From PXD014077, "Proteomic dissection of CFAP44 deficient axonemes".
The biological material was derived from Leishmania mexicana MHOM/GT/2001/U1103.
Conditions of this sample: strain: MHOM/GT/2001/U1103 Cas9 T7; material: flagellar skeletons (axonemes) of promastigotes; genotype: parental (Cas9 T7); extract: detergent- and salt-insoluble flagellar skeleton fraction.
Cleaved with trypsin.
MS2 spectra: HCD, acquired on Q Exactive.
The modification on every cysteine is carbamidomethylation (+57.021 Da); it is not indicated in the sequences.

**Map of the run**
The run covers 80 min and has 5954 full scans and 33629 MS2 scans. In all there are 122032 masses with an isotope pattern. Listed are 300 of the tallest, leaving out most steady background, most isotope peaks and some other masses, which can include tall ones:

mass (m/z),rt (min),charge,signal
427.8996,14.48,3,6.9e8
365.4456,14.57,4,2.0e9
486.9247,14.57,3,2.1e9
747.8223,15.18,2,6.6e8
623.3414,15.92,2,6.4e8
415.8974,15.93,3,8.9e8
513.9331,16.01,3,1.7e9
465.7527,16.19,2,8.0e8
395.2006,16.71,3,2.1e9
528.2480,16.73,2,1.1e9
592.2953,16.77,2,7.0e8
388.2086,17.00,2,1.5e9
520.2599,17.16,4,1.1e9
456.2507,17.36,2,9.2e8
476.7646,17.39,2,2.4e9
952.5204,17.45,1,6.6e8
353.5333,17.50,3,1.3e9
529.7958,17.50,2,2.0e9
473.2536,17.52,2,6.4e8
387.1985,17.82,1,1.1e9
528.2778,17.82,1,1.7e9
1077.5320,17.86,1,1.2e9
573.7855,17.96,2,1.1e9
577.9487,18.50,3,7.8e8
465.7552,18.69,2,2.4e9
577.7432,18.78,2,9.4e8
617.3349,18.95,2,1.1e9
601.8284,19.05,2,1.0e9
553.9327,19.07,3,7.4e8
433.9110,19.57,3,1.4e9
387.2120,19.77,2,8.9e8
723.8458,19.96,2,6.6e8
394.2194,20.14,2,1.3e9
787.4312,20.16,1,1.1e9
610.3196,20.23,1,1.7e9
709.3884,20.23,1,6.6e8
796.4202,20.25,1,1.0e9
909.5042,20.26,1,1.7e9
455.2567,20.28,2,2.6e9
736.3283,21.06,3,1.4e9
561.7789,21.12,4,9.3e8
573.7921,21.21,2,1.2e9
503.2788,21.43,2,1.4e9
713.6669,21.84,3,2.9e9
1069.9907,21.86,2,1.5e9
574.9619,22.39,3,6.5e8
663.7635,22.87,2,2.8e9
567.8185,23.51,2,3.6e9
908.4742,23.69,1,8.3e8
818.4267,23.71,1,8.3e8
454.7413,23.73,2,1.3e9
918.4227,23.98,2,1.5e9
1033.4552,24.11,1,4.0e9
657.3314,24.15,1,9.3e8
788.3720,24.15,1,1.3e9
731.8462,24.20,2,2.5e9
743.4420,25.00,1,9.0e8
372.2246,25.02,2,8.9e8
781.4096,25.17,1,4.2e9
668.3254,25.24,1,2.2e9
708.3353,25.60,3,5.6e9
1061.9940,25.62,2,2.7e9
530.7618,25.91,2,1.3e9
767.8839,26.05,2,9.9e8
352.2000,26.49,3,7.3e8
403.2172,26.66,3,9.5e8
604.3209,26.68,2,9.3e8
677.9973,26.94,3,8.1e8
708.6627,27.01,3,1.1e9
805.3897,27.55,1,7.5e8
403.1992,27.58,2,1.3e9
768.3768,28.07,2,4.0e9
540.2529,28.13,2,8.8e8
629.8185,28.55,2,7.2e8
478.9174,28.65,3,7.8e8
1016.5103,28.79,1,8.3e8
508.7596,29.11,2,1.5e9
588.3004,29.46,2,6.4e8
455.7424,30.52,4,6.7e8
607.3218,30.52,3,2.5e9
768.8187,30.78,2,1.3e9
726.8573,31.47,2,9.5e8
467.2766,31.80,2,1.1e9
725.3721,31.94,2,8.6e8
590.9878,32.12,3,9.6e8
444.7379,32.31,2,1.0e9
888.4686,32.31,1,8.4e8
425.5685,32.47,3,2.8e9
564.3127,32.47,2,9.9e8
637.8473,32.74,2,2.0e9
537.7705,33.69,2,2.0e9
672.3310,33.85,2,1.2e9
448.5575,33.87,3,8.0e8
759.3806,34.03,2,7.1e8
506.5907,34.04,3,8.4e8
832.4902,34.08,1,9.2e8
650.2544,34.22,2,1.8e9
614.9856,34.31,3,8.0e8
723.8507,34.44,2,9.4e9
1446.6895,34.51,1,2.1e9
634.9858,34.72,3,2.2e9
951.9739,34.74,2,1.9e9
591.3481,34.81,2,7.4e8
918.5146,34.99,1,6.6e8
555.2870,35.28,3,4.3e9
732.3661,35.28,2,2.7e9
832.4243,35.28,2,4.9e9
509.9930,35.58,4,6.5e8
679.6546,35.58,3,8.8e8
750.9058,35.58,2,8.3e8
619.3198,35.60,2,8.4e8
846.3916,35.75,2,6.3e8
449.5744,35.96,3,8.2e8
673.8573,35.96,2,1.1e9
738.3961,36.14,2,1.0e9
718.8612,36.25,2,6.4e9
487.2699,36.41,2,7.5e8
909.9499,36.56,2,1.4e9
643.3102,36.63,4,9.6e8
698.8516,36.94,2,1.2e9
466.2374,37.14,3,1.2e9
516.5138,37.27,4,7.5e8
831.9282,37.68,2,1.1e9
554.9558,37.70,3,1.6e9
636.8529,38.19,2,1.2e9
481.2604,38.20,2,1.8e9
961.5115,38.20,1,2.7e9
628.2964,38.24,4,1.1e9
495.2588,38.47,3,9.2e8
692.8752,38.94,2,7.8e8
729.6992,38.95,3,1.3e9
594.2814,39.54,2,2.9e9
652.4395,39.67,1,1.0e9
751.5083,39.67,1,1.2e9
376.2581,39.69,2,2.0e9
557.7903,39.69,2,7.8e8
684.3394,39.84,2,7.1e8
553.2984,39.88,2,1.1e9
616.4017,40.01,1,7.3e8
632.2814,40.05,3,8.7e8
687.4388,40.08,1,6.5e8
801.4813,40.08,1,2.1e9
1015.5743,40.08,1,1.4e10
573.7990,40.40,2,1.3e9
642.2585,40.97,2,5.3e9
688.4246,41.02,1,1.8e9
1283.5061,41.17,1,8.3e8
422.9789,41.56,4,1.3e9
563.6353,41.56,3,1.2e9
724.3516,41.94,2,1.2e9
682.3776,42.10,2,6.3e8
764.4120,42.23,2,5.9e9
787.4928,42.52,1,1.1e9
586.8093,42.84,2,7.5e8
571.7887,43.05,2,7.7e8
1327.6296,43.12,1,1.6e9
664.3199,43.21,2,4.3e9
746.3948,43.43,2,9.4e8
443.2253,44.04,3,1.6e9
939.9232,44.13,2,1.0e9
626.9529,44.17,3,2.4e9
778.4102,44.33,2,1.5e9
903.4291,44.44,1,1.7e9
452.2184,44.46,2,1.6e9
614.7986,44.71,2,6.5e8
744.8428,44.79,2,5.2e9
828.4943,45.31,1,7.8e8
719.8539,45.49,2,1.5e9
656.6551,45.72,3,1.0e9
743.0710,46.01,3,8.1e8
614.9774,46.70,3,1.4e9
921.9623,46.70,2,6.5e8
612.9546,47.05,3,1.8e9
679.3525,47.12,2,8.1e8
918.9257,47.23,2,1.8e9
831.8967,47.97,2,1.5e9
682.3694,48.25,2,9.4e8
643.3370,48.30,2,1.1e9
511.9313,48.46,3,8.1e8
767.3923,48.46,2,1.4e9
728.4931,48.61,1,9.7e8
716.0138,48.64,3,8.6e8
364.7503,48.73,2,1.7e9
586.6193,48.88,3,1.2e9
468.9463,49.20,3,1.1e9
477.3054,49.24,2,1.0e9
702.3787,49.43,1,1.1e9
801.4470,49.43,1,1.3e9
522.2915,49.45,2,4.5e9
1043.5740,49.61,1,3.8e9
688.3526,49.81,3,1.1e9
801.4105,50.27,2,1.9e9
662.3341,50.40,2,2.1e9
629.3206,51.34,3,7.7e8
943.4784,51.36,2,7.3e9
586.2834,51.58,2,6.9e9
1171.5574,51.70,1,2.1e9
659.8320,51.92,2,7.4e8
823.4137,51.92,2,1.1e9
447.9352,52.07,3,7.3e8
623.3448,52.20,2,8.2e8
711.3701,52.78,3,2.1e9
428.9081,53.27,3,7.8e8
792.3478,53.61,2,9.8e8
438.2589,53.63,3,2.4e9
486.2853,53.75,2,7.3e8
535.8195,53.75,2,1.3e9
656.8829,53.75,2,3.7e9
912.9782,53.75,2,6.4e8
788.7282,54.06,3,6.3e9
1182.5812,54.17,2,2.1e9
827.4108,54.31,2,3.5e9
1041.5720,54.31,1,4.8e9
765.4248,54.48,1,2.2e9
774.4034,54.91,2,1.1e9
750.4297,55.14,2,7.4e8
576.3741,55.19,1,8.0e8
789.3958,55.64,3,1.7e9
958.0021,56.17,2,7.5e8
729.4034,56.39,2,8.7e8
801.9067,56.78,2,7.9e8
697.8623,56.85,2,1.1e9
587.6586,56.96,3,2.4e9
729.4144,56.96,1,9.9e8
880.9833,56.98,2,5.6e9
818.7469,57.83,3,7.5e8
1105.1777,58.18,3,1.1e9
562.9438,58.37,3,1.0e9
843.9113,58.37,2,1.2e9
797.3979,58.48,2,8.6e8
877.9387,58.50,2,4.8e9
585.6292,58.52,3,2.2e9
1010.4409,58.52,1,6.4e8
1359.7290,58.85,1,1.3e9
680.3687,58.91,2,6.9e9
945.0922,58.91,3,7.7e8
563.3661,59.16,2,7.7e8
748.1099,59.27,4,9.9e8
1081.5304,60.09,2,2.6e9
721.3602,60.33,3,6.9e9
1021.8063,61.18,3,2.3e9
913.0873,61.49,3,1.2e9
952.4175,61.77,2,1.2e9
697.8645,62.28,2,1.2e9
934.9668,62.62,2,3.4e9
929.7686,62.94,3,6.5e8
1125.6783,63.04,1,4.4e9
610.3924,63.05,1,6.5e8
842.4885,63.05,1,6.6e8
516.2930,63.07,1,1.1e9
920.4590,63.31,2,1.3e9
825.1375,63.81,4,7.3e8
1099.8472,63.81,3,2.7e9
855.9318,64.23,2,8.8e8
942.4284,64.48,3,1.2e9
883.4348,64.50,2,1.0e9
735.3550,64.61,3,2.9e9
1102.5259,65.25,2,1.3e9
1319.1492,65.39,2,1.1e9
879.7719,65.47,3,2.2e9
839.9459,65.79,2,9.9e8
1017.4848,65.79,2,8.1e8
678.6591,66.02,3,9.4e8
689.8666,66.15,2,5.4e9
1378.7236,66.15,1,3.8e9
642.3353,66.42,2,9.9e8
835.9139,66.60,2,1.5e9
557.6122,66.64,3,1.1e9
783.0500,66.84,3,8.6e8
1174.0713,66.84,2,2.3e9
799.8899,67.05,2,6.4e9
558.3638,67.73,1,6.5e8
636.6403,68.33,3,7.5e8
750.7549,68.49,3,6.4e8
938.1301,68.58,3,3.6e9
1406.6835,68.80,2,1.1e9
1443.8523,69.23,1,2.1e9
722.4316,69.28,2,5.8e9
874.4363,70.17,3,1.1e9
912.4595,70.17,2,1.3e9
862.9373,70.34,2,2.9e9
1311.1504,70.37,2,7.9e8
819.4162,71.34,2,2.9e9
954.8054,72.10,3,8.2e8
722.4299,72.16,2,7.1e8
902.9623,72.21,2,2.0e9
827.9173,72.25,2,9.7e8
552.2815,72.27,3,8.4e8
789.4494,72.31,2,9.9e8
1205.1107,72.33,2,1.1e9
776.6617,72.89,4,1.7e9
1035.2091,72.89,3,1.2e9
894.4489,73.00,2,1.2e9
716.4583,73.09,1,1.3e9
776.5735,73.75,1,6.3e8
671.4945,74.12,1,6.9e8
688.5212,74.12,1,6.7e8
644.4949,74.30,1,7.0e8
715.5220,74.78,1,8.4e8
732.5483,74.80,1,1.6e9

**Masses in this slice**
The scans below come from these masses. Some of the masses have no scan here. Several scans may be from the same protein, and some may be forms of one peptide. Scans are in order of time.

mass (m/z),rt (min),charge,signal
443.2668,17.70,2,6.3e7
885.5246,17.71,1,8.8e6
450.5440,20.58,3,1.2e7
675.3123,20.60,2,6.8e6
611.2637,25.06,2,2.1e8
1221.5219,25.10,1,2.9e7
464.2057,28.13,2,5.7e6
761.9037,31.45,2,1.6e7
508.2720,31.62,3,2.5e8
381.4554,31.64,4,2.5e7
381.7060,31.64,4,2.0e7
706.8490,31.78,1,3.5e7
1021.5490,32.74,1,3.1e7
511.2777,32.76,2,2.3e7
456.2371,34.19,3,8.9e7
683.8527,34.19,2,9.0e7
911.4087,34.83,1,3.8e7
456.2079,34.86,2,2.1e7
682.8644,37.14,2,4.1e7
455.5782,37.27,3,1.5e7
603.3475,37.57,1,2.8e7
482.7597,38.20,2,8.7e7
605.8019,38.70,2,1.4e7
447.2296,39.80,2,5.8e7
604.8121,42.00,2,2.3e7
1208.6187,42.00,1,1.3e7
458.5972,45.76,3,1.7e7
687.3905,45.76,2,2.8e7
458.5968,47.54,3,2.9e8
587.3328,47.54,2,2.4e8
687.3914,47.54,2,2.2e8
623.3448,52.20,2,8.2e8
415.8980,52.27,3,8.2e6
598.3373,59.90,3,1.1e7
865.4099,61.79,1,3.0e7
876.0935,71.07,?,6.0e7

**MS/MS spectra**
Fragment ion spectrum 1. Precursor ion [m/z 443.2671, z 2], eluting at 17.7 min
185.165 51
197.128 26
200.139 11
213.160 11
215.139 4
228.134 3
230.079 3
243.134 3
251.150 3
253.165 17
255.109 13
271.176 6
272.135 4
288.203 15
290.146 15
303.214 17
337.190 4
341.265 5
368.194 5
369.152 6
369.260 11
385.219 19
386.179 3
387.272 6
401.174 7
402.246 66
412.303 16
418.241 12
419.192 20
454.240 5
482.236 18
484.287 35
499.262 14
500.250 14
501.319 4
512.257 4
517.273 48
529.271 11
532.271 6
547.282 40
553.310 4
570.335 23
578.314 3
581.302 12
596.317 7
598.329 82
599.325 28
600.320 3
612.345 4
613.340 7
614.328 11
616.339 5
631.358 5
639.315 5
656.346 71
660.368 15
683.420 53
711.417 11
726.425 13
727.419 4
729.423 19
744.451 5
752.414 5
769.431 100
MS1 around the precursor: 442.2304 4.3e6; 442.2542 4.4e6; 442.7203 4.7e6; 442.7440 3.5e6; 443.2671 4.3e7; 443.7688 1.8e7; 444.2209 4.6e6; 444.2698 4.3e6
Candidate sequences:
  VLRDNIR	99%
From: Histone H4 (LMXM_25_2450, E9ASB9)
Peak annotations: 288.20 -> y2; 402.25 -> y3; 517.27 -> y4; 337.19 -> y5^2; 213.16 -> b2; 369.26 -> b3; 484.29 -> b4; 598.33 -> b5; 711.42 -> b6; 271.18 -> y2-17; 385.22 -> y3-17; 499.26 -> y4-18; 500.25 -> y4-17; 656.35 -> y5-17; 769.43 -> y6-17; 581.30 -> b5-17; 185.17 -> a2; 341.27 -> a3; 570.34 -> a5; 683.42 -> a6; 200.14 -> int NI-28; 228.13 -> int NI; 230.08 -> int DN; 272.14 -> int RD; 386.18 -> int RDN

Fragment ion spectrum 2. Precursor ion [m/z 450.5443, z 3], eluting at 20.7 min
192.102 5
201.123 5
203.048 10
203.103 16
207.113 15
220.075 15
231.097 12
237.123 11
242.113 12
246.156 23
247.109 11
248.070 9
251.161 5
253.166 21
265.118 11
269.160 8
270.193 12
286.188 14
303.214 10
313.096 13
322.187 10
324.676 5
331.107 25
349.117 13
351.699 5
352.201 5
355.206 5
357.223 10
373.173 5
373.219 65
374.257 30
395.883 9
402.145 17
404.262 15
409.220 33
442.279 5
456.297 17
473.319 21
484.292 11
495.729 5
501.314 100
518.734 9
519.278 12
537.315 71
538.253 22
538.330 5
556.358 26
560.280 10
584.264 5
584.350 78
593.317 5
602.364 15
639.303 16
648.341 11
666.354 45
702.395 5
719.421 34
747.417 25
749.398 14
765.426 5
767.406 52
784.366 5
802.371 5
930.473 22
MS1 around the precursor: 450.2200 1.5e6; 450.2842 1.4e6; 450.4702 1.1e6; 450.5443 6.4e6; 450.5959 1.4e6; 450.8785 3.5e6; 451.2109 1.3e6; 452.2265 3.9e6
Candidate sequences:
  CSTAYTEYARK	99%
From: Histone H4 (LMXM_25_2450, E9ASB9)
Peak annotations: 303.21 -> y2; 537.32 -> y4; 269.16 -> y4^2; 666.35 -> y5; 767.41 -> y6; 930.47 -> y7; 248.07 -> b2; 349.12 -> b3; 286.19 -> y2-17; 357.22 -> y3-17; 648.34 -> y5-18; 324.68 -> y5-18^2; 749.40 -> y6-18; 331.11 -> b3-18; 402.15 -> b4-18; 220.08 -> a2
Probable co-eluting peptide: LRVSQYTPTRK (3+), giving 270.19 -> b2; 404.26 -> y3; 501.31 -> y4; 584.35 -> b5; 602.36 -> y5; 747.42 -> b6; 765.43 -> y6

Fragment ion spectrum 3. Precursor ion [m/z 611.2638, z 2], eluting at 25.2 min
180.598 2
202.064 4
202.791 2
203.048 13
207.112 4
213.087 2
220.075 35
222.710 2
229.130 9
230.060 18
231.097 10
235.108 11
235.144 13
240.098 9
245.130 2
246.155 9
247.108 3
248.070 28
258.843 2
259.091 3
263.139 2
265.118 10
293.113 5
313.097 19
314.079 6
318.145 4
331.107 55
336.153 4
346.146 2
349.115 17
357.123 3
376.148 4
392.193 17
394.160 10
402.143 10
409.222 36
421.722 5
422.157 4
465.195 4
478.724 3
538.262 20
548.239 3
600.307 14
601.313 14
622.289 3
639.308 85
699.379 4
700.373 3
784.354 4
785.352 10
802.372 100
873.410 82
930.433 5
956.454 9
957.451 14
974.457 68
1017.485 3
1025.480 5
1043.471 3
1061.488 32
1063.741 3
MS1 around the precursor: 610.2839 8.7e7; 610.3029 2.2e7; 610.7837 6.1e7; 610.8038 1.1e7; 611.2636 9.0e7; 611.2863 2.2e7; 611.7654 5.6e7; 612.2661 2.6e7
Against scan 2, the neutral mass is about 128.10 Da lighter. The peaks in common include that scan's b2 and b3. Shifted by that mass: scan 2's y4 to 409.22 (y3 here), y5 to 538.26 (y4 here), y6 to 639.31 (y5 here), y7 to 802.37 (y6 here).
Candidate sequences:
  CSTAYTEYAR	99%
From: Histone H4 (LMXM_25_2450, E9ASB9)
Peak annotations: 246.16 -> y2; 409.22 -> y3; 538.26 -> y4; 639.31 -> y5; 802.37 -> y6; 873.41 -> y7; 974.46 -> y8; 1061.49 -> y9; 248.07 -> b2; 349.12 -> b3; 229.13 -> y2-17; 392.19 -> y3-17; 622.29 -> y5-17; 784.35 -> y6-18; 785.35 -> y6-17; 956.45 -> y8-18; 478.72 -> y8-18^2; 1043.47 -> y9-18; 230.06 -> b2-18; 331.11 -> b3-18; 402.14 -> b4-18; 220.08 -> a2; 207.11 -> int AY-28; 213.09 -> int TE-18; 231.10 -> int TE; 235.11 -> int AY; 247.11 -> int YT-18; 265.12 -> int YT; 293.11 -> int EY; 318.15 -> int TAY-18; 336.15 -> int TAY; 376.15 -> int YTE-18; 394.16 -> int YTE; 465.20 -> int AYTE

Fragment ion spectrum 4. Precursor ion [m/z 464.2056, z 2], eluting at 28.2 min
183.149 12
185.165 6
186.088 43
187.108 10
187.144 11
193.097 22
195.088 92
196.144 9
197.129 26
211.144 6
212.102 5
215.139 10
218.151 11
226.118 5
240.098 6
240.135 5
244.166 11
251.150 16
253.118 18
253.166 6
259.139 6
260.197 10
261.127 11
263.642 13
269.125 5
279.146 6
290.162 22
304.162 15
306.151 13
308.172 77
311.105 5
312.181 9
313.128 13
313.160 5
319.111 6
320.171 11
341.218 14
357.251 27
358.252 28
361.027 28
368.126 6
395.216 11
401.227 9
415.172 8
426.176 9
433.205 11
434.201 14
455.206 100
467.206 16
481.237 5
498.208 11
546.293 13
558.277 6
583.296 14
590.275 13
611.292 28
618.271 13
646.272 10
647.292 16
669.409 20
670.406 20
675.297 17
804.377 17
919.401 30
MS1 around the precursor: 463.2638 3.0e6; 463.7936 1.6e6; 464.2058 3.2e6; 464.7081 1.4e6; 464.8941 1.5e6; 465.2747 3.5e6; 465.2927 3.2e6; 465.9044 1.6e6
Candidate sequences:
  GHIM[Oxidation]YGYA	99%
From: a variant or close relative of Histone H4 (LMXM_25_2450, E9ASB9)
Peak annotations: 253.12 -> y2; 195.09 -> b2; 308.17 -> b3; 455.21 -> b4; 618.27 -> b5; 675.30 -> b6; 290.16 -> b3-18; 611.29 -> b6-64; 590.28 -> a5; 647.29 -> a6; 368.13 -> int M[Oxidation]YG

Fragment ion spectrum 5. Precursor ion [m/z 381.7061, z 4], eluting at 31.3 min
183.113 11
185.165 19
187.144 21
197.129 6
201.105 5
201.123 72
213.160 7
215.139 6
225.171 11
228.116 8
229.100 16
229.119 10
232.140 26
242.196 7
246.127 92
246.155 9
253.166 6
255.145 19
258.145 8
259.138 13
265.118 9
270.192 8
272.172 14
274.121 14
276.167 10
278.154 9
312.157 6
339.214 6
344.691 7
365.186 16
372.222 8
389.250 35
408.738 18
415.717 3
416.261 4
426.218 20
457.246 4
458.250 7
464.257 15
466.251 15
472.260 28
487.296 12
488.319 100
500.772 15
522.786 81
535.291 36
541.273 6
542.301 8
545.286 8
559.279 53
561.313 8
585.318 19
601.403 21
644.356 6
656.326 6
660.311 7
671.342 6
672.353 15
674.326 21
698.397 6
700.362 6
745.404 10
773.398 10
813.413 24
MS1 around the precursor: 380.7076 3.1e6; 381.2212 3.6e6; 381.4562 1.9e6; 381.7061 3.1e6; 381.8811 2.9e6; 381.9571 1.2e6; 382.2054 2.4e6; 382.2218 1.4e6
Candidate sequences:
  RISSDIYEEVRR at M+1	85%
From: Histone H4 (LMXM_25_2450, E9ASB9)
Peak annotations: 344.69 -> y5^2; 426.22 -> y6^2; 270.19 -> b2; 559.28 -> b5; 542.30 -> y4-17; 671.34 -> y5-17; 253.17 -> b2-17; 339.21 -> b3-18; 541.27 -> b5-18; 242.20 -> a2

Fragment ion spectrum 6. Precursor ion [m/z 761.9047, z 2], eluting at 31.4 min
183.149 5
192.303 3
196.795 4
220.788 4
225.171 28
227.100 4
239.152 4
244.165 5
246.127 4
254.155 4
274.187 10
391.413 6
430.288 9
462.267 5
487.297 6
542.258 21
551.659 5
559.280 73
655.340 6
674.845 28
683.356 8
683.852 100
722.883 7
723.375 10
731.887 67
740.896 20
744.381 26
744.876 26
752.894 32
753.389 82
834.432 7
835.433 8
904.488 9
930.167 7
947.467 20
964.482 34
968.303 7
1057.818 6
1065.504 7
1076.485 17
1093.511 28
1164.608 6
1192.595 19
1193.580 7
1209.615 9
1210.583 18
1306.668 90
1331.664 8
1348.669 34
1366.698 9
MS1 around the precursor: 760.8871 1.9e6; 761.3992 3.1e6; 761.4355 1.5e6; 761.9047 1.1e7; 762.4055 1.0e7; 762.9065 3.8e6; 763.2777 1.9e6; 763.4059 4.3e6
Candidate sequences:
  RISSDIYEEVRR	99%
From: Histone H4 (LMXM_25_2450, E9ASB9)
Peak annotations: 430.29 -> y3; 1366.70 -> y11; 683.85 -> y11^2; 559.28 -> b5; 835.43 -> b7; 964.48 -> b8; 1093.51 -> b9; 1192.60 -> b10; 1348.67 -> b11; 674.85 -> b11^2; 542.26 -> b5-17; 655.34 -> b6-17; 1076.49 -> b9-17; 1331.66 -> b11-17; 752.89 -> parent-18^2; 753.39 -> parent-17^2

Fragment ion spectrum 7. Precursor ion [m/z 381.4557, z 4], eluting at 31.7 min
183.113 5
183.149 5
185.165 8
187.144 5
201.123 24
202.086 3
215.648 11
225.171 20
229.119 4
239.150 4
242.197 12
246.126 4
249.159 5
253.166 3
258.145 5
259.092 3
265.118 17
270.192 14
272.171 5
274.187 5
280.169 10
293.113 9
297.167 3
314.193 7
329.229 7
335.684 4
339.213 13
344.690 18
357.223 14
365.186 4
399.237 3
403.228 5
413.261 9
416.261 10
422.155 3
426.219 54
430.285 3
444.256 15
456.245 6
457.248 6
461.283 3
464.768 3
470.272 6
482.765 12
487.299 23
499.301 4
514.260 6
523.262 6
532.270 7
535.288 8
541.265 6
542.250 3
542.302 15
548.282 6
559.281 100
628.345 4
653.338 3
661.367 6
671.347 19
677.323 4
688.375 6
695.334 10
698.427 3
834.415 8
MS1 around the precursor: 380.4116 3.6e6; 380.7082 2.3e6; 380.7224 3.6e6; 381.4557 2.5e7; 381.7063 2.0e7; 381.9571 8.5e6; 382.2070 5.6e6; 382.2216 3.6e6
Candidate sequences:
  RISSDIYEEVRR	99%
From: Histone H4 (LMXM_25_2450, E9ASB9)
Peak annotations: 430.29 -> y3; 215.65 -> y3^2; 280.17 -> y4^2; 688.38 -> y5; 344.69 -> y5^2; 426.22 -> y6^2; 482.77 -> y7^2; 270.19 -> b2; 357.22 -> b3; 444.26 -> b4; 559.28 -> b5; 314.19 -> y2-17; 413.26 -> y3-17; 542.30 -> y4-17; 671.35 -> y5-17; 335.68 -> y5-18^2; 834.42 -> y6-17; 253.17 -> b2-17; 339.21 -> b3-18; 541.27 -> b5-18; 542.25 -> b5-17; 242.20 -> a2; 329.23 -> a3; 416.26 -> a4; 183.11 -> int IS-18; 201.12 -> int IS; 229.12 -> int DI; 259.09 -> int EE; 265.12 -> int YE-28; 293.11 -> int YE; 422.16 -> int YEE; 514.26 -> int EEVR

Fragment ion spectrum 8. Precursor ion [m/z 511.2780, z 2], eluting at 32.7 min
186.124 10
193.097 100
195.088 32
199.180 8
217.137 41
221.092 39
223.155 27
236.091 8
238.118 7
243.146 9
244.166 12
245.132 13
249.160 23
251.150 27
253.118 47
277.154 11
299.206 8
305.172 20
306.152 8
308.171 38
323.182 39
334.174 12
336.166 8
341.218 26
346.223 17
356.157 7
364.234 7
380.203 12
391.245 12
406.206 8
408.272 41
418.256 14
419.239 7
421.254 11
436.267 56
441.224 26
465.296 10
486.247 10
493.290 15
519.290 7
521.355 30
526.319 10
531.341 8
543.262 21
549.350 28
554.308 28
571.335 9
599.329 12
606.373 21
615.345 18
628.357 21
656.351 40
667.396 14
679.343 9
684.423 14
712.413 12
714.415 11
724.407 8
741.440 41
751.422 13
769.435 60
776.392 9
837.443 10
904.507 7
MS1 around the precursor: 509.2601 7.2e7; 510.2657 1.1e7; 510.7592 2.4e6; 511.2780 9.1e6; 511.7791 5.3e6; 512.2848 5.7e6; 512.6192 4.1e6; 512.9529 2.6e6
Candidate sequences:
  KGHILYGYA	99%
From: Histone H4 (LMXM_25_2450, E9ASB9)
Peak annotations: 253.12 -> y2; 186.12 -> b2; 323.18 -> b3; 436.27 -> b4; 549.35 -> b5; 712.41 -> b6; 769.44 -> b7; 305.17 -> b3-18; 306.15 -> b3-17; 418.26 -> b4-18; 419.24 -> b4-17; 531.34 -> b5-18; 751.42 -> b7-18; 408.27 -> a4; 521.36 -> a5; 684.42 -> a6; 741.44 -> a7; 308.17 -> int GHI; 334.17 -> int LYG; 364.23 -> int HIL; 421.25 -> int GHIL

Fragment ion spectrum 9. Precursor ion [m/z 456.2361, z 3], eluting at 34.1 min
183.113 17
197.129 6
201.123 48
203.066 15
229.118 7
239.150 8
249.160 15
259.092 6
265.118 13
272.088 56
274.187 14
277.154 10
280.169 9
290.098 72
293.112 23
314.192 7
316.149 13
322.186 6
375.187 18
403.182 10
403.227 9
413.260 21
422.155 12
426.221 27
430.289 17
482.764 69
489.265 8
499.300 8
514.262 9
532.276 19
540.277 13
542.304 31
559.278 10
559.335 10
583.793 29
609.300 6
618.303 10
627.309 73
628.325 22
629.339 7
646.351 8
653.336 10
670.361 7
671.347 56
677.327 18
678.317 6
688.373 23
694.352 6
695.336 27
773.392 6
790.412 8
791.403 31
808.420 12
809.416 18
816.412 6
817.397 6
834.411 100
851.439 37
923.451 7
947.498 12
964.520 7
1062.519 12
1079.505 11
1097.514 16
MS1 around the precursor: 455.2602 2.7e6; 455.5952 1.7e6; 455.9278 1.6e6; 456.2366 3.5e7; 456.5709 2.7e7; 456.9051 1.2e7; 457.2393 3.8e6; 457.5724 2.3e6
Compared with scan 7, this peptide measures about 156.11 Da lighter. The peaks in common include scan 7's y3, y4^2, y5, y6^2 and y7^2. Shifted by that mass: that scan's b3 to 201.12 (b2 here), b5 to 403.18 (b4 here).
Candidate sequences:
  ISSDIYEEVRR	99%
From: Histone H4 (LMXM_25_2450, E9ASB9)
Peak annotations: 430.29 -> y3; 559.34 -> y4; 280.17 -> y4^2; 688.37 -> y5; 851.44 -> y6; 426.22 -> y6^2; 964.52 -> y7; 482.76 -> y7^2; 540.28 -> y8^2; 583.79 -> y9^2; 627.31 -> y10^2; 201.12 -> b2; 403.18 -> b4; 314.19 -> y2-17; 413.26 -> y3-17; 542.30 -> y4-17; 670.36 -> y5-18; 671.35 -> y5-17; 834.41 -> y6-17; 947.50 -> y7-17; 1062.52 -> y8-17; 618.30 -> y10-18^2; 183.11 -> b2-18; 375.19 -> a4; 203.07 -> int SD; 229.12 -> int DI; 249.16 -> int IY-28; 259.09 -> int EE; 265.12 -> int YE-28; 272.09 -> int SSD-18; 277.15 -> int IY; 290.10 -> int SSD; 293.11 -> int YE; 316.15 -> int SDI; 422.16 -> int YEE; 514.26 -> int EEVR

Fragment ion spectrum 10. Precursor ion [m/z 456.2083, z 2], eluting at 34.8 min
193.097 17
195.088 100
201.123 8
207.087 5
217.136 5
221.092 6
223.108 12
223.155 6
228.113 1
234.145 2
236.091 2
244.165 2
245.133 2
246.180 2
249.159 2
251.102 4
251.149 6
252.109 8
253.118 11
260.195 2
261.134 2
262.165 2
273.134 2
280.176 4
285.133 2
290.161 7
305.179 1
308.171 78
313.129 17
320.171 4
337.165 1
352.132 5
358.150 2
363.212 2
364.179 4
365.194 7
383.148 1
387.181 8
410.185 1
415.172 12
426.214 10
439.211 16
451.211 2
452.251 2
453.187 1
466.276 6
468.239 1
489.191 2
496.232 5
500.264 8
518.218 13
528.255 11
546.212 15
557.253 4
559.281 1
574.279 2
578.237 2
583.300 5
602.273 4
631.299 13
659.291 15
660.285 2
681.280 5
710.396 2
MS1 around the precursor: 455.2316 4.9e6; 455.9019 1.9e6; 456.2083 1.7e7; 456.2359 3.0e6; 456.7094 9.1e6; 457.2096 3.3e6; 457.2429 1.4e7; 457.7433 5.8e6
Relative to scan 4, this peptide measures about 15.99 Da lighter. The peaks in common include scan 4's b2, b3 and y2. Shifted by that mass: that scan's b4 to 439.21, b5 to 602.27, b6 to 659.29.
Candidate sequences:
  GHIMYGYA	98%
From: a variant or close relative of Histone H4 (LMXM_25_2450, E9ASB9)
Peak annotations: 253.12 -> y2; 195.09 -> b2; 308.17 -> b3; 439.21 -> b4; 602.27 -> b5; 659.29 -> b6; 290.16 -> b3-18; 280.18 -> a3; 574.28 -> a5; 631.30 -> a6; 193.10 -> int YG-28; 217.14 -> int IM-28; 221.09 -> int YG; 223.16 -> int HI-28; 245.13 -> int IM; 251.15 -> int HI; 352.13 -> int MYG

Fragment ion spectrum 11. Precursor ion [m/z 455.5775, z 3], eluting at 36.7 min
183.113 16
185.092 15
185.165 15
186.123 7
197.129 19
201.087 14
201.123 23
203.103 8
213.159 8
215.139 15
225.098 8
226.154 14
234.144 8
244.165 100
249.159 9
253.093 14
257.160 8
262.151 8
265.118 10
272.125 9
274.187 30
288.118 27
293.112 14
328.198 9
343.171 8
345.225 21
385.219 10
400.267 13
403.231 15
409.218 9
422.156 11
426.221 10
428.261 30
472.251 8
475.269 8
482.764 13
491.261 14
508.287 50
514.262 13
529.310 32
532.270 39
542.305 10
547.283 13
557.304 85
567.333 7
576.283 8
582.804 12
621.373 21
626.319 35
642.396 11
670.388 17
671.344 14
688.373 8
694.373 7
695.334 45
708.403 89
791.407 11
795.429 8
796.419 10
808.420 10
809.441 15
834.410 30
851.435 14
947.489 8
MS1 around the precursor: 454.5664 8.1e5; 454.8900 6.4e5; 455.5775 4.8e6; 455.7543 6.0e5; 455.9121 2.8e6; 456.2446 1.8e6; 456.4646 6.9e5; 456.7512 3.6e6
Candidate sequences:
  RISAEIYEEVR	99%
From: a variant or close relative of Histone H4 (LMXM_25_2450, E9ASB9)
Peak annotations: 274.19 -> y2; 403.23 -> y3; 532.27 -> y4; 695.33 -> y5; 808.42 -> y6; 428.26 -> b4; 557.30 -> b5; 670.39 -> b6; 257.16 -> y2-17; 385.22 -> y3-18; 514.26 -> y4-18; 400.27 -> a4; 529.31 -> a5; 642.40 -> a6; 288.12 -> int SAE; 422.16 -> int YEE

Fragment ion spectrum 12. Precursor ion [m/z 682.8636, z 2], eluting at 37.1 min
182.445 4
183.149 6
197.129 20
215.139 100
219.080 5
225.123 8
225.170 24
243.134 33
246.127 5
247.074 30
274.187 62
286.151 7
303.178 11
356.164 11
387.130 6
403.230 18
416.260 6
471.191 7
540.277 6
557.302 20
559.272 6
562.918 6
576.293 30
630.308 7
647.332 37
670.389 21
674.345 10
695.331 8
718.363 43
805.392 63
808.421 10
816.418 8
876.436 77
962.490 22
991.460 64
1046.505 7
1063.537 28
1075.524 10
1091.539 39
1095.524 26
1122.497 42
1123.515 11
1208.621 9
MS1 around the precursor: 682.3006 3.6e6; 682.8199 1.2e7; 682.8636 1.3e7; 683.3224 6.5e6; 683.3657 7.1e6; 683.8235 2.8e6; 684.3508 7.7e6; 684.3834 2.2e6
The same neutral mass as scan 11, at another charge and at about the same time. The peaks in common include that scan's b5, b6, y2, y3, y5 and y6.
Candidate sequences:
  RISAEIYEEVR	99%
From: a variant or close relative of Histone H4 (LMXM_25_2450, E9ASB9)
Peak annotations: 274.19 -> y2; 403.23 -> y3; 695.33 -> y5; 808.42 -> y6; 1095.52 -> y9; 1208.62 -> y10; 557.30 -> b5; 670.39 -> b6; 962.49 -> b8; 1091.54 -> b9; 991.46 -> y8-17; 540.28 -> b5-17; 816.42 -> b7-17; 1063.54 -> a9; 674.35 -> parent-17^2
Probable co-eluting peptide: ELMDASAACIQR (2+), giving 243.13 -> b2; 303.18 -> y2; 416.26 -> y3; 576.29 -> y4; 647.33 -> y5; 718.36 -> y6; 876.44 -> y8; 1122.50 -> y10

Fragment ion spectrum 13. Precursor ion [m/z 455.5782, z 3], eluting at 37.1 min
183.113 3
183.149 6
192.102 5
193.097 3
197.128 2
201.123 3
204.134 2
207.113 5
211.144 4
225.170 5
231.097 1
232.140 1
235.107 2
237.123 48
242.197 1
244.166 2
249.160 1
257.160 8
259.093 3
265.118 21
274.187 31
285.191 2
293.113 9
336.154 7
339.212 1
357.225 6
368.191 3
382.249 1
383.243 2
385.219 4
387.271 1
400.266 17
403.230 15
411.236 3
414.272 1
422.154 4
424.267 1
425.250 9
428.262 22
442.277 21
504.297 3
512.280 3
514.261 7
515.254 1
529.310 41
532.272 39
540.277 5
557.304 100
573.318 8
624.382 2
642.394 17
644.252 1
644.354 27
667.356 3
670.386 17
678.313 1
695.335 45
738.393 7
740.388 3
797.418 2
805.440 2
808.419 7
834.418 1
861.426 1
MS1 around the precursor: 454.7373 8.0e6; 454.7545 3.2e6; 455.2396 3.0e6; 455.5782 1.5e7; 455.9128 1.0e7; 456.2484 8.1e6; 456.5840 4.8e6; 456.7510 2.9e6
The same neutral mass as scan 12, in a different charge state and at about the same time. Shared peaks include that scan's b5, b6, y2, y3, y5 and y6.
Candidate sequences:
  RISAEIYEEVR	99%
From: a variant or close relative of Histone H4 (LMXM_25_2450, E9ASB9)
Peak annotations: 274.19 -> y2; 403.23 -> y3; 532.27 -> y4; 695.34 -> y5; 808.42 -> y6; 357.23 -> b3; 428.26 -> b4; 557.30 -> b5; 670.39 -> b6; 257.16 -> y2-17; 385.22 -> y3-18; 514.26 -> y4-18; 678.31 -> y5-17; 339.21 -> b3-18; 411.24 -> b4-17; 540.28 -> b5-17; 242.20 -> a2; 400.27 -> a4; 529.31 -> a5; 642.39 -> a6; 183.11 -> int IS-18; 201.12 -> int IS; 231.10 -> int EE-28; 259.09 -> int EE; 293.11 -> int YE; 422.15 -> int YEE
Probable co-eluting peptide: TYAMPLGR (2+), giving 232.14 -> y2; 265.12 -> b2; 336.15 -> b3; 442.28 -> y4; 573.32 -> y5; 644.35 -> y6

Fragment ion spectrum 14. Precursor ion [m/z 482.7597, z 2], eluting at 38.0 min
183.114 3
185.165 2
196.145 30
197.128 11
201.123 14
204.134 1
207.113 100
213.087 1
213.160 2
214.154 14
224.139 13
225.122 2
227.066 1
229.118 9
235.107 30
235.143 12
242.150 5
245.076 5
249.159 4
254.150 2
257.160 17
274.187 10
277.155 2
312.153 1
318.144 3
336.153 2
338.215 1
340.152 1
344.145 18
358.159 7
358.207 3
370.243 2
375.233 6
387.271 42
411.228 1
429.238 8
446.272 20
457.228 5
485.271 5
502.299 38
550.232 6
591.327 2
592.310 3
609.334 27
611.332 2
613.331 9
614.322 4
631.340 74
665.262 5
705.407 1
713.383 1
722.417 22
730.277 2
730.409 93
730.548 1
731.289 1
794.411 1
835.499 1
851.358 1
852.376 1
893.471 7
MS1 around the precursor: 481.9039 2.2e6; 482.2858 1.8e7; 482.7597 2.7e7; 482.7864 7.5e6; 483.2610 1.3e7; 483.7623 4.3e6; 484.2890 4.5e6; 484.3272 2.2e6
Candidate sequences:
  AYVEDIVR	99%
From: Histone H4 (LMXM_25_2450, E9ASB9)
Peak annotations: 274.19 -> y2; 387.27 -> y3; 502.30 -> y4; 631.34 -> y5; 730.41 -> y6; 893.47 -> y7; 235.11 -> b2; 257.16 -> y2-17; 370.24 -> y3-17; 485.27 -> y4-17; 613.33 -> y5-18; 713.38 -> y6-17; 207.11 -> a2; 185.17 -> int IV-28; 201.12 -> int VE-28; 213.16 -> int IV; 227.07 -> int ED-18; 229.12 -> int VE; 245.08 -> int ED; 340.15 -> int EDI-18; 344.15 -> int VED; 358.16 -> int EDI; 457.23 -> int VEDI

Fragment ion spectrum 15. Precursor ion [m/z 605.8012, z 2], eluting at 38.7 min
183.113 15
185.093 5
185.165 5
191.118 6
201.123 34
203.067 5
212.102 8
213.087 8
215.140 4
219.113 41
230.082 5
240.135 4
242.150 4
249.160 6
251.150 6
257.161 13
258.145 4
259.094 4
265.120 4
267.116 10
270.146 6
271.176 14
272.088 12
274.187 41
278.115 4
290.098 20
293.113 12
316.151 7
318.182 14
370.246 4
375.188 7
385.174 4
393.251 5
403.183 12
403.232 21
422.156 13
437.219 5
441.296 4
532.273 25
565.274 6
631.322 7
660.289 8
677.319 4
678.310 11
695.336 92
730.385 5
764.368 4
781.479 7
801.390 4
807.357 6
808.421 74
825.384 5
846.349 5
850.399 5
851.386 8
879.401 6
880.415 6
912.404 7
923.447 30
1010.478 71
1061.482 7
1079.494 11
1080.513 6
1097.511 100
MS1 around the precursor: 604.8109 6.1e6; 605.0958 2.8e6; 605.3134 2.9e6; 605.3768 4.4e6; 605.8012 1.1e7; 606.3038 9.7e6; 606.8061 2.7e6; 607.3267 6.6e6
Against scan 9, this peptide measures about 156.10 Da lighter. Shared peaks include that scan's b2 and b4. Shifted by that mass: scan 9's y3 to 274.19 (y2 here), y4 to 403.23 (y3 here), y5 to 532.27 (y4 here), y6 to 695.34 (y5 here), y7 to 808.42 (y6 here).
Candidate sequences:
  ISSDIYEEVR	99%
From: Histone H4 (LMXM_25_2450, E9ASB9)
Peak annotations: 274.19 -> y2; 403.23 -> y3; 532.27 -> y4; 695.34 -> y5; 808.42 -> y6; 923.45 -> y7; 1010.48 -> y8; 1097.51 -> y9; 201.12 -> b2; 403.18 -> b4; 257.16 -> y2-17; 677.32 -> y5-18; 678.31 -> y5-17; 1079.49 -> y9-18; 183.11 -> b2-18; 270.15 -> b3-18; 385.17 -> b4-18; 375.19 -> a4; 203.07 -> int SD; 259.09 -> int EE; 265.12 -> int YE-28; 272.09 -> int SSD-18; 290.10 -> int SSD; 293.11 -> int YE; 316.15 -> int SDI; 422.16 -> int YEE

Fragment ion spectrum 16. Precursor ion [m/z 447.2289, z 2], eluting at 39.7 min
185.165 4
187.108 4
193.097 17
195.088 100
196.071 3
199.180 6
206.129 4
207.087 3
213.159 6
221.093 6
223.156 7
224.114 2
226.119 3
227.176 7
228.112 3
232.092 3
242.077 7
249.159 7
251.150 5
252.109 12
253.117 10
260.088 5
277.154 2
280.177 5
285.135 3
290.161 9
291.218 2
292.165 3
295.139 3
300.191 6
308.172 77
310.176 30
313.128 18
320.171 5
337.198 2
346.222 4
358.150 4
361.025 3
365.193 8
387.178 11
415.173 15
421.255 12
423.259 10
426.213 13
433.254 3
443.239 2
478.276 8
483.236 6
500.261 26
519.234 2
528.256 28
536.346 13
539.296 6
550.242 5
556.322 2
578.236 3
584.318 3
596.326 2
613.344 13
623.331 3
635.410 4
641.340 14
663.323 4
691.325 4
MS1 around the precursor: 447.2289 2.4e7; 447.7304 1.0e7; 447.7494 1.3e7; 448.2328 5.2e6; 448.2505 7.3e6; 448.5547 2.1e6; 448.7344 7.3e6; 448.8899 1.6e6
Relative to scan 8, the neutral mass is about 128.10 Da lighter. Recurring here: that scan's y2. Shifted by that mass: scan 8's b3 to 195.09 (b2 here), b4 to 308.17 (b3 here), b5 to 421.26 (b4 here), b6 to 584.32 (b5 here), b7 to 641.34 (b6 here).
Candidate sequences:
  GHILYGYA	99%
From: Histone H4 (LMXM_25_2450, E9ASB9)
Peak annotations: 253.12 -> y2; 195.09 -> b2; 308.17 -> b3; 421.26 -> b4; 584.32 -> b5; 641.34 -> b6; 290.16 -> b3-18; 623.33 -> b6-18; 280.18 -> a3; 556.32 -> a5; 613.34 -> a6
Probable co-eluting peptide: DGSVLLYK (2+), giving 260.09 -> b3; 310.18 -> y2; 423.26 -> y3; 536.35 -> y4; 635.41 -> y5

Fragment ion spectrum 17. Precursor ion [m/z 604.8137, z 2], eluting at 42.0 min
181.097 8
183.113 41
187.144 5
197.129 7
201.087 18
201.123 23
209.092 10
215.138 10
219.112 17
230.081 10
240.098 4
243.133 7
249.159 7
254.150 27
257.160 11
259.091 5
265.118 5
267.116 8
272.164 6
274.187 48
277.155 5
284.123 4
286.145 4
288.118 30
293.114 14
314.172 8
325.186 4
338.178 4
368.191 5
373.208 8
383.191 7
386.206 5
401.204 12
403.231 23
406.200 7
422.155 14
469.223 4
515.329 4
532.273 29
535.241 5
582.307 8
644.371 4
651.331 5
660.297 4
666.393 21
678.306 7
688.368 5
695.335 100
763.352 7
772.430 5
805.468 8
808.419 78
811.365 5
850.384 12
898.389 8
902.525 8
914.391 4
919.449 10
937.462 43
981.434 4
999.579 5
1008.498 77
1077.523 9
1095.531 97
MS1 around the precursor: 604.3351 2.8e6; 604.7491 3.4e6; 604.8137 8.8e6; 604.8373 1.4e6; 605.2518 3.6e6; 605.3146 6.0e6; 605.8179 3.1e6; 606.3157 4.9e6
Compared with scan 11, this peptide measures about 156.10 Da lighter. Recurring here: scan 11's y2, y3, y4, y5 and y6. Shifted by that mass: that scan's b4 to 272.16 (b3 here), b5 to 401.20 (b4 here).
Candidate sequences:
  ISAEIYEEVR	99%
From: a variant or close relative of Histone H4 (LMXM_25_2450, E9ASB9)
Peak annotations: 274.19 -> y2; 403.23 -> y3; 532.27 -> y4; 695.34 -> y5; 808.42 -> y6; 937.46 -> y7; 1008.50 -> y8; 1095.53 -> y9; 201.12 -> b2; 272.16 -> b3; 401.20 -> b4; 257.16 -> y2-17; 386.21 -> y3-17; 678.31 -> y5-17; 919.45 -> y7-18; 1077.52 -> y9-18; 183.11 -> b2-18; 254.15 -> b3-18; 383.19 -> b4-18; 373.21 -> a4; 201.09 -> int AE; 215.14 -> int EI-28; 243.13 -> int EI; 249.16 -> int IY-28; 259.09 -> int EE; 265.12 -> int YE-28; 277.16 -> int IY; 288.12 -> int SAE; 293.11 -> int YE; 314.17 -> int AEI; 406.20 -> int EIY; 422.16 -> int YEE; 535.24 -> int EIYE

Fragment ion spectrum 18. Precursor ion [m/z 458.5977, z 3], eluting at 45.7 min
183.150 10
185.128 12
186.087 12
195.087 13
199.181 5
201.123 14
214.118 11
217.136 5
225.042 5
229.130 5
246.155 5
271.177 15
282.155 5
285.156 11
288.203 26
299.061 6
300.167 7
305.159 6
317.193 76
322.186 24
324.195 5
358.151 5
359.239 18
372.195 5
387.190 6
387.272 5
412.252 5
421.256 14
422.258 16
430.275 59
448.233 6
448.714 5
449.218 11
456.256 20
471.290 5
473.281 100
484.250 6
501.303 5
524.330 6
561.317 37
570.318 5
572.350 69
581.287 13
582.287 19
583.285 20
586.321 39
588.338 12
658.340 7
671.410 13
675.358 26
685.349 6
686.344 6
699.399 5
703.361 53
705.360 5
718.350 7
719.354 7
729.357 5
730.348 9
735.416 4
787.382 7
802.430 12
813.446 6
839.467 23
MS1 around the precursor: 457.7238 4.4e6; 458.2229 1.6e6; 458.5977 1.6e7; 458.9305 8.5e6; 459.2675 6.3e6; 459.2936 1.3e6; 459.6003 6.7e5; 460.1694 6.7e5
Candidate sequences:
  KTVTASDVVNALR	99%
From: Histone H4 (LMXM_25_2450, E9ASB9)
Peak annotations: 288.20 -> y2; 359.24 -> y3; 473.28 -> y4; 572.35 -> y5; 501.30 -> b5; 588.34 -> b6; 703.36 -> b7; 802.43 -> b8; 271.18 -> y2-17; 456.26 -> y4-17; 412.25 -> b4-18; 685.35 -> b7-18; 285.16 -> int VNA

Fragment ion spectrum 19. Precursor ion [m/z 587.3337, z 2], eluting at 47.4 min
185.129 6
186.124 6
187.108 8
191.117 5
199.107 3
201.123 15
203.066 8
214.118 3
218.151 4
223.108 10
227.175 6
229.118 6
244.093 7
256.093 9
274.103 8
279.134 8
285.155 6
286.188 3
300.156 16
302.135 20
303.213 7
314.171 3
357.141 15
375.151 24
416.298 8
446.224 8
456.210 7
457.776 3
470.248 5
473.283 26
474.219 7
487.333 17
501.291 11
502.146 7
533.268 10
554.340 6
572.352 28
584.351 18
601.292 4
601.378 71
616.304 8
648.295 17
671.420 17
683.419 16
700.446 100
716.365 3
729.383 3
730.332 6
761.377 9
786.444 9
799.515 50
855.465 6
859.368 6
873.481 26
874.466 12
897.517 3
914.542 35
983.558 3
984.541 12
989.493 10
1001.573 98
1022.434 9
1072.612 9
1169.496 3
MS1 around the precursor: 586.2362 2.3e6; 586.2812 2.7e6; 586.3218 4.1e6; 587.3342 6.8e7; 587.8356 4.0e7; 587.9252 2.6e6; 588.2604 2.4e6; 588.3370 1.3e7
Candidate sequences:
  TASDVVNALRK	99%
From: Histone H4 (LMXM_25_2450, E9ASB9)
Peak annotations: 303.21 -> y2; 416.30 -> y3; 487.33 -> y4; 601.38 -> y5; 700.45 -> y6; 799.52 -> y7; 914.54 -> y8; 457.78 -> y8^2; 1001.57 -> y9; 501.29 -> y9^2; 1072.61 -> y10; 375.15 -> b4; 474.22 -> b5; 286.19 -> y2-17; 584.35 -> y5-17; 683.42 -> y6-17; 897.52 -> y8-17; 983.56 -> y9-18; 984.54 -> y9-17; 357.14 -> b4-18; 456.21 -> b5-18; 446.22 -> a5; 185.13 -> int AL; 186.12 -> int VN-28; 203.07 -> int SD; 214.12 -> int VN; 256.09 -> int ASD-18; 274.10 -> int ASD; 285.16 -> int VNA; 302.14 -> int SDV; 314.17 -> int DVV

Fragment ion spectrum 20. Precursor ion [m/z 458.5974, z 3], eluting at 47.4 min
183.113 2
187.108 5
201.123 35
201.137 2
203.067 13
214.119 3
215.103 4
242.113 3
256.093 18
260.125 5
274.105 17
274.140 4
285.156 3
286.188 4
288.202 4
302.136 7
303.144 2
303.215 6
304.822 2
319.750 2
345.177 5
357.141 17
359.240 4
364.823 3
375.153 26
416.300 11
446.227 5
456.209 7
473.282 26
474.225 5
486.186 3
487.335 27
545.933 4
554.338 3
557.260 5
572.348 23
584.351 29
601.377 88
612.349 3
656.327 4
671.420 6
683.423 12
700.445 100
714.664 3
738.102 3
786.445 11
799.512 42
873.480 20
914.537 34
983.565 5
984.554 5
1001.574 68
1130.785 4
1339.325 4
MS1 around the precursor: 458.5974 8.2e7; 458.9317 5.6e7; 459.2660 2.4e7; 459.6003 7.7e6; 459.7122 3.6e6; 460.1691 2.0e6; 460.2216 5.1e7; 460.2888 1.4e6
Compared with scan 19, this peptide measures about 200.12 Da heavier. The two peak together, so the shorter may have broken off the longer in the ion source. Recurring here: that scan's y2, y3, y4, y5, y6, y7, y8 and y9.
Candidate sequences:
  TVTASDVVNALRK	99%
From: Histone H4 (LMXM_25_2450, E9ASB9)
Peak annotations: 303.22 -> y2; 416.30 -> y3; 487.34 -> y4; 601.38 -> y5; 700.45 -> y6; 799.51 -> y7; 914.54 -> y8; 1001.57 -> y9; 201.12 -> b2; 286.19 -> y2-17; 584.35 -> y5-17; 683.42 -> y6-17; 983.57 -> y9-18; 984.55 -> y9-17; 183.11 -> b2-18; 557.26 -> b6-18; 656.33 -> b7-18; 187.11 -> int DV-28; 203.07 -> int SD; 214.12 -> int VN; 215.10 -> int DV; 242.11 -> int TAS-18; 256.09 -> int ASD-18; 260.13 -> int TAS; 274.11 -> int ASD; 285.16 -> int VNA; 302.14 -> int SDV; 375.15 -> int TASD

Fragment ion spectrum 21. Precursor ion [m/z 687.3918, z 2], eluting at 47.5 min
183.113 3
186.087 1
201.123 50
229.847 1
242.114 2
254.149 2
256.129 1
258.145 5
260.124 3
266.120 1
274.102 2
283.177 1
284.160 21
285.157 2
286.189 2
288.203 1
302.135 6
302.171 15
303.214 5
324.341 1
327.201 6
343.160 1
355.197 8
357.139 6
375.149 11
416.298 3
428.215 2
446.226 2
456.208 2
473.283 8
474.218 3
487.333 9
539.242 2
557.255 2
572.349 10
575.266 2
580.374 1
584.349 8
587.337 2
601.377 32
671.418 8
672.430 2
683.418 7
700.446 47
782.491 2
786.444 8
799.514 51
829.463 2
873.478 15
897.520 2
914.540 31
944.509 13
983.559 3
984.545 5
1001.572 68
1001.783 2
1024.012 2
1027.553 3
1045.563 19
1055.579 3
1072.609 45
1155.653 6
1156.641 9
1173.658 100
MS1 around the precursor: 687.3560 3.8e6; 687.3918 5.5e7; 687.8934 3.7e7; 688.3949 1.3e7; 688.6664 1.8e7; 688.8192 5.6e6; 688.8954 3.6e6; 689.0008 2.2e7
The same neutral mass as scan 20, in a different charge state and at about the same time. The peaks in common include that scan's y2, y3, y4, y5, y6, y7, y8 and y9.
Candidate sequences:
  TVTASDVVNALRK	99%
From: Histone H4 (LMXM_25_2450, E9ASB9)
Peak annotations: 303.21 -> y2; 416.30 -> y3; 487.33 -> y4; 601.38 -> y5; 700.45 -> y6; 799.51 -> y7; 914.54 -> y8; 1001.57 -> y9; 1072.61 -> y10; 1173.66 -> y11; 587.34 -> y11^2; 201.12 -> b2; 302.17 -> b3; 575.27 -> b6; 286.19 -> y2-17; 584.35 -> y5-17; 683.42 -> y6-17; 782.49 -> y7-17; 897.52 -> y8-17; 983.56 -> y9-18; 984.55 -> y9-17; 1055.58 -> y10-17; 1155.65 -> y11-18; 1156.64 -> y11-17; 183.11 -> b2-18; 284.16 -> b3-18; 355.20 -> b4-18; 557.26 -> b6-18; 186.09 -> int NA; 242.11 -> int TAS-18; 260.12 -> int TAS; 274.10 -> int ASD; 285.16 -> int VNA; 302.14 -> int SDV; 375.15 -> int TASD; 428.22 -> int DVVN

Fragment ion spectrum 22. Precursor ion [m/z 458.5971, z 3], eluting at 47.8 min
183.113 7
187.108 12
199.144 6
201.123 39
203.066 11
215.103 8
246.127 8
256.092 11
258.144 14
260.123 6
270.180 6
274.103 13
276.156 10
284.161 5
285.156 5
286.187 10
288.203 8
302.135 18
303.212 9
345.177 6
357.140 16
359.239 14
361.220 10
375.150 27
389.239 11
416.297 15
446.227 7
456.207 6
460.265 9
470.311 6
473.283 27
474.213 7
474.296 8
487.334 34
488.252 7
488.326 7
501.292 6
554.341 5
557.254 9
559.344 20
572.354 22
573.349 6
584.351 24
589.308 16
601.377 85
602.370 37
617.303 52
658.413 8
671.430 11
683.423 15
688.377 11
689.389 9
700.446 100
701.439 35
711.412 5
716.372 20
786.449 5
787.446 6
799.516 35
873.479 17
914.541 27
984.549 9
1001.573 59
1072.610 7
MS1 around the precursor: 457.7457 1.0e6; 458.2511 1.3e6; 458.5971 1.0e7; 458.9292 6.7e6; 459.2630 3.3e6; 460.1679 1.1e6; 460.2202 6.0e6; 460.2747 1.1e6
Same neutral mass as scan 21, at another charge and at about the same time. Shared peaks include that scan's y3, y4, y5, y6, y7, y8, y9 and y10.
Candidate sequences:
  TVTASDVVNALRK	99%
From: Histone H4 (LMXM_25_2450, E9ASB9)
Peak annotations: 303.21 -> y2; 416.30 -> y3; 487.33 -> y4; 601.38 -> y5; 700.45 -> y6; 799.52 -> y7; 914.54 -> y8; 1001.57 -> y9; 501.29 -> y9^2; 1072.61 -> y10; 201.12 -> b2; 286.19 -> y2-17; 470.31 -> y4-17; 584.35 -> y5-17; 683.42 -> y6-17; 984.55 -> y9-17; 183.11 -> b2-18; 284.16 -> b3-18; 557.25 -> b6-18; 187.11 -> int DV-28; 199.14 -> int VV; 203.07 -> int SD; 215.10 -> int DV; 256.09 -> int ASD-18; 260.12 -> int TAS; 274.10 -> int ASD; 285.16 -> int VNA; 302.14 -> int SDV; 375.15 -> int TASD

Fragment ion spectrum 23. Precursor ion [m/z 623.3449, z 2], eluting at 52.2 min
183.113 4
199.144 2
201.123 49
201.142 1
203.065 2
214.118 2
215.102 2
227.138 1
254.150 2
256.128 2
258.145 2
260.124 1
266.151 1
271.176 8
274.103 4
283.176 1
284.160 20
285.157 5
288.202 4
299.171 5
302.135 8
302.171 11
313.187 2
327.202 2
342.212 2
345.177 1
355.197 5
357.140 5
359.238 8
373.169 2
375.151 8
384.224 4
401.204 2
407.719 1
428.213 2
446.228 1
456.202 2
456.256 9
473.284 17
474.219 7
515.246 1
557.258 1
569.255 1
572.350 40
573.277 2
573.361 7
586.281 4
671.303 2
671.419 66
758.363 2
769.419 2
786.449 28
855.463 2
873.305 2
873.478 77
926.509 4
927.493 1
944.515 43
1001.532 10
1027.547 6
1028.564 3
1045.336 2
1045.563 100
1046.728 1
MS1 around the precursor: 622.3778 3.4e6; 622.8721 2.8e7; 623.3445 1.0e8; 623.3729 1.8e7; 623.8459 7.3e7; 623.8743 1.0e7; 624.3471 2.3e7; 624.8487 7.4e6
Relative to scan 21, this peptide measures about 128.09 Da lighter. Recurring here: scan 21's b2 and b3. Shifted by that mass: that scan's y3 to 288.20 (y2 here), y4 to 359.24 (y3 here), y5 to 473.28 (y4 here), y6 to 572.35 (y5 here), y7 to 671.42 (y6 here).
Candidate sequences:
  TVTASDVVNALR	99%
From: Histone H4 (LMXM_25_2450, E9ASB9)
Peak annotations: 288.20 -> y2; 359.24 -> y3; 473.28 -> y4; 572.35 -> y5; 671.42 -> y6; 786.45 -> y7; 873.48 -> y8; 944.52 -> y9; 1045.56 -> y10; 201.12 -> b2; 302.17 -> b3; 271.18 -> y2-17; 342.21 -> y3-17; 456.26 -> y4-17; 769.42 -> y7-17; 855.46 -> y8-18; 926.51 -> y9-18; 927.49 -> y9-17; 1027.55 -> y10-18; 183.11 -> b2-18; 284.16 -> b3-18; 355.20 -> b4-18; 557.26 -> b6-18; 199.14 -> int VV; 203.07 -> int SD; 214.12 -> int VN; 215.10 -> int DV; 260.12 -> int TAS; 274.10 -> int ASD; 285.16 -> int VNA; 299.17 -> int NAL; 302.14 -> int SDV; 313.19 -> int VVN; 373.17 -> int ASDV; 375.15 -> int TASD; 384.22 -> int VVNA; 401.20 -> int SDVV; 428.21 -> int DVVN

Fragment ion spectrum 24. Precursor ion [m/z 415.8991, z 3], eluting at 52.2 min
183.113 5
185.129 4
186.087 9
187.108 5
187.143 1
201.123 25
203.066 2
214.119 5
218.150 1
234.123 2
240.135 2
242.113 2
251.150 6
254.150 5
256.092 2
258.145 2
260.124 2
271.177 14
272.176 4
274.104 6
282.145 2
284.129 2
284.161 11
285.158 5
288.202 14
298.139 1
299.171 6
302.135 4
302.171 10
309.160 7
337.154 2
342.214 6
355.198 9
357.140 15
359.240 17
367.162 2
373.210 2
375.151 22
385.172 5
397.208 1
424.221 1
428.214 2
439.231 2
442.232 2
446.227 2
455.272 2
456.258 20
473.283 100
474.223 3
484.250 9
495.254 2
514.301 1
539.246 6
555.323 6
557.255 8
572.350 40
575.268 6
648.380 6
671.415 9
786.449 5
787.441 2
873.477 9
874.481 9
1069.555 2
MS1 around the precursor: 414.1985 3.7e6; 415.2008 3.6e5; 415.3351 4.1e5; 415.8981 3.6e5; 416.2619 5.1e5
Same neutral mass as scan 23, at another charge and at about the same time. Recurring here: scan 23's b3, y2, y3, y4, y5, y6, y7 and y8.
Candidate sequences:
  TVTASDVVNALR	99%
From: Histone H4 (LMXM_25_2450, E9ASB9)
Peak annotations: 288.20 -> y2; 359.24 -> y3; 473.28 -> y4; 572.35 -> y5; 671.42 -> y6; 786.45 -> y7; 873.48 -> y8; 201.12 -> b2; 302.17 -> b3; 373.21 -> b4; 575.27 -> b6; 271.18 -> y2-17; 342.21 -> y3-17; 455.27 -> y4-18; 456.26 -> y4-17; 555.32 -> y5-17; 183.11 -> b2-18; 284.16 -> b3-18; 355.20 -> b4-18; 442.23 -> b5-18; 557.26 -> b6-18; 185.13 -> int AL; 186.09 -> int NA; 203.07 -> int SD; 214.12 -> int VN; 242.11 -> int TAS-18; 256.09 -> int ASD-18; 260.12 -> int TAS; 274.10 -> int ASD; 285.16 -> int VNA; 299.17 -> int NAL; 302.14 -> int SDV; 375.15 -> int TASD; 428.21 -> int DVVN; 874.48 -> y8 13C

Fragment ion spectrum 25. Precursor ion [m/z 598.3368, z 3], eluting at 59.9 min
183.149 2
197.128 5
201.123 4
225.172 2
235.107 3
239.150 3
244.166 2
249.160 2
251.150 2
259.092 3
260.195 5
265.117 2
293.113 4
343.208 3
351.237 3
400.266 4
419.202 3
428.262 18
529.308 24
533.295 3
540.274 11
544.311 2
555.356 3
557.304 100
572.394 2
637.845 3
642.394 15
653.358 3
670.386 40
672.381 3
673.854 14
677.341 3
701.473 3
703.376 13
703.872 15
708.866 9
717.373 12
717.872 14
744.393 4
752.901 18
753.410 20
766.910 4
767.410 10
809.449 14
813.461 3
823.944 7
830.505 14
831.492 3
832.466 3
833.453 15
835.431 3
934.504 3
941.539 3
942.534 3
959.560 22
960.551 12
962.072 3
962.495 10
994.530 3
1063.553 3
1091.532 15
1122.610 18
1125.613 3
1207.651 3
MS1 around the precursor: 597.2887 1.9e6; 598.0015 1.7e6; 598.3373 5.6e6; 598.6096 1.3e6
Candidate sequences:
  RISAEIYEEVRSVLK at M+1	99%
From: a variant or close relative of Histone H4 (LMXM_25_2450, E9ASB9)
Peak annotations: 260.20 -> y2; 701.47 -> y6; 351.24 -> y6^2; 830.51 -> y7; 959.56 -> y8; 1122.61 -> y9; 428.26 -> b4; 557.30 -> b5; 670.39 -> b6; 833.45 -> b7; 962.50 -> b8; 1091.53 -> b9; 673.85 -> b11^2; 717.37 -> b12^2; 766.91 -> b13^2; 941.54 -> y8-18; 942.53 -> y8-17; 752.90 -> y13-18^2; 753.41 -> y13-17^2; 809.45 -> y14-18^2; 540.27 -> b5-17; 653.36 -> b6-17; 708.87 -> b12-17^2; 400.27 -> a4; 529.31 -> a5; 642.39 -> a6; 934.50 -> a8; 201.12 -> int IS; 259.09 -> int EE; 265.12 -> int YE-28; 293.11 -> int YE; 343.21 -> int VRS; 717.87 -> b12^2 13C; 767.41 -> b13^2 13C

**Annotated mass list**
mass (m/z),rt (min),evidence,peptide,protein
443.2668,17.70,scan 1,VLRDNIR,Histone H4 (E9ASB9)
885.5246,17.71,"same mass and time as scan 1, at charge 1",VLRDNIR,Histone H4 (E9ASB9)
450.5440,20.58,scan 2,CSTAYTEYARK,Histone H4 (E9ASB9)
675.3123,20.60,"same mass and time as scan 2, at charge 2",CSTAYTEYARK,Histone H4 (E9ASB9)
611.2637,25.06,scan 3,CSTAYTEYAR,Histone H4 (E9ASB9)
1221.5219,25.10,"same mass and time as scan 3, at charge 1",CSTAYTEYAR,Histone H4 (E9ASB9)
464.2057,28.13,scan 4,GHIM[Oxidation]YGYA,a variant or close relative of Histone H4 (E9ASB9)
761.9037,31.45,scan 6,RISSDIYEEVRR,Histone H4 (E9ASB9)
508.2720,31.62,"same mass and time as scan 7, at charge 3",RISSDIYEEVRR,Histone H4 (E9ASB9)
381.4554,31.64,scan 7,RISSDIYEEVRR,Histone H4 (E9ASB9)
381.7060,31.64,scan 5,RISSDIYEEVRR at M+1,Histone H4 (E9ASB9)
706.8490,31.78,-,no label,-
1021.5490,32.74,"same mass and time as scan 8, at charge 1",KGHILYGYA,Histone H4 (E9ASB9)
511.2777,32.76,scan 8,KGHILYGYA,Histone H4 (E9ASB9)
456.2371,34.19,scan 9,ISSDIYEEVRR,Histone H4 (E9ASB9)
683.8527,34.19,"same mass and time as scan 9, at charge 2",ISSDIYEEVRR,Histone H4 (E9ASB9)
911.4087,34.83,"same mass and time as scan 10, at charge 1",GHIMYGYA,a variant or close relative of Histone H4 (E9ASB9)
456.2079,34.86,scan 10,GHIMYGYA,a variant or close relative of Histone H4 (E9ASB9)
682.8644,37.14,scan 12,RISAEIYEEVR,a variant or close relative of Histone H4 (E9ASB9)
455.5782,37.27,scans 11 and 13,RISAEIYEEVR,a variant or close relative of Histone H4 (E9ASB9)
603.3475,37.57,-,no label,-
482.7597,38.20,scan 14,AYVEDIVR,Histone H4 (E9ASB9)
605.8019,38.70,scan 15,ISSDIYEEVR,Histone H4 (E9ASB9)
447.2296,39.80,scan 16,GHILYGYA,Histone H4 (E9ASB9)
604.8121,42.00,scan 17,ISAEIYEEVR,a variant or close relative of Histone H4 (E9ASB9)
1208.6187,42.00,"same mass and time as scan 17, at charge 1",ISAEIYEEVR,a variant or close relative of Histone H4 (E9ASB9)
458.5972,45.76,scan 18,KTVTASDVVNALR,Histone H4 (E9ASB9)
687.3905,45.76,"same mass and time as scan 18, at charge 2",KTVTASDVVNALR,Histone H4 (E9ASB9)
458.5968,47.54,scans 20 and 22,TVTASDVVNALRK,Histone H4 (E9ASB9)
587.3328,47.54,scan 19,TASDVVNALRK,Histone H4 (E9ASB9)
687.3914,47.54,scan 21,TVTASDVVNALRK,Histone H4 (E9ASB9)
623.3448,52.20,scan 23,TVTASDVVNALR,Histone H4 (E9ASB9)
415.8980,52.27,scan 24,TVTASDVVNALR,Histone H4 (E9ASB9)
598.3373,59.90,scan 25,RISAEIYEEVRSVLK at M+1,a variant or close relative of Histone H4 (E9ASB9)
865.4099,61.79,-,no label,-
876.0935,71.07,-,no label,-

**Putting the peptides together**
- Scans 1, 2, 3, 4, 5, 6, 7, 8, 9, 10, 11, 12, 13, 14, 15, 16, 17, 18, 19, 20, 21, 22, 23, 24 and 25: 17 peptides of Histone H4 (LMXM_25_2450, E9ASB9) or of its close relatives.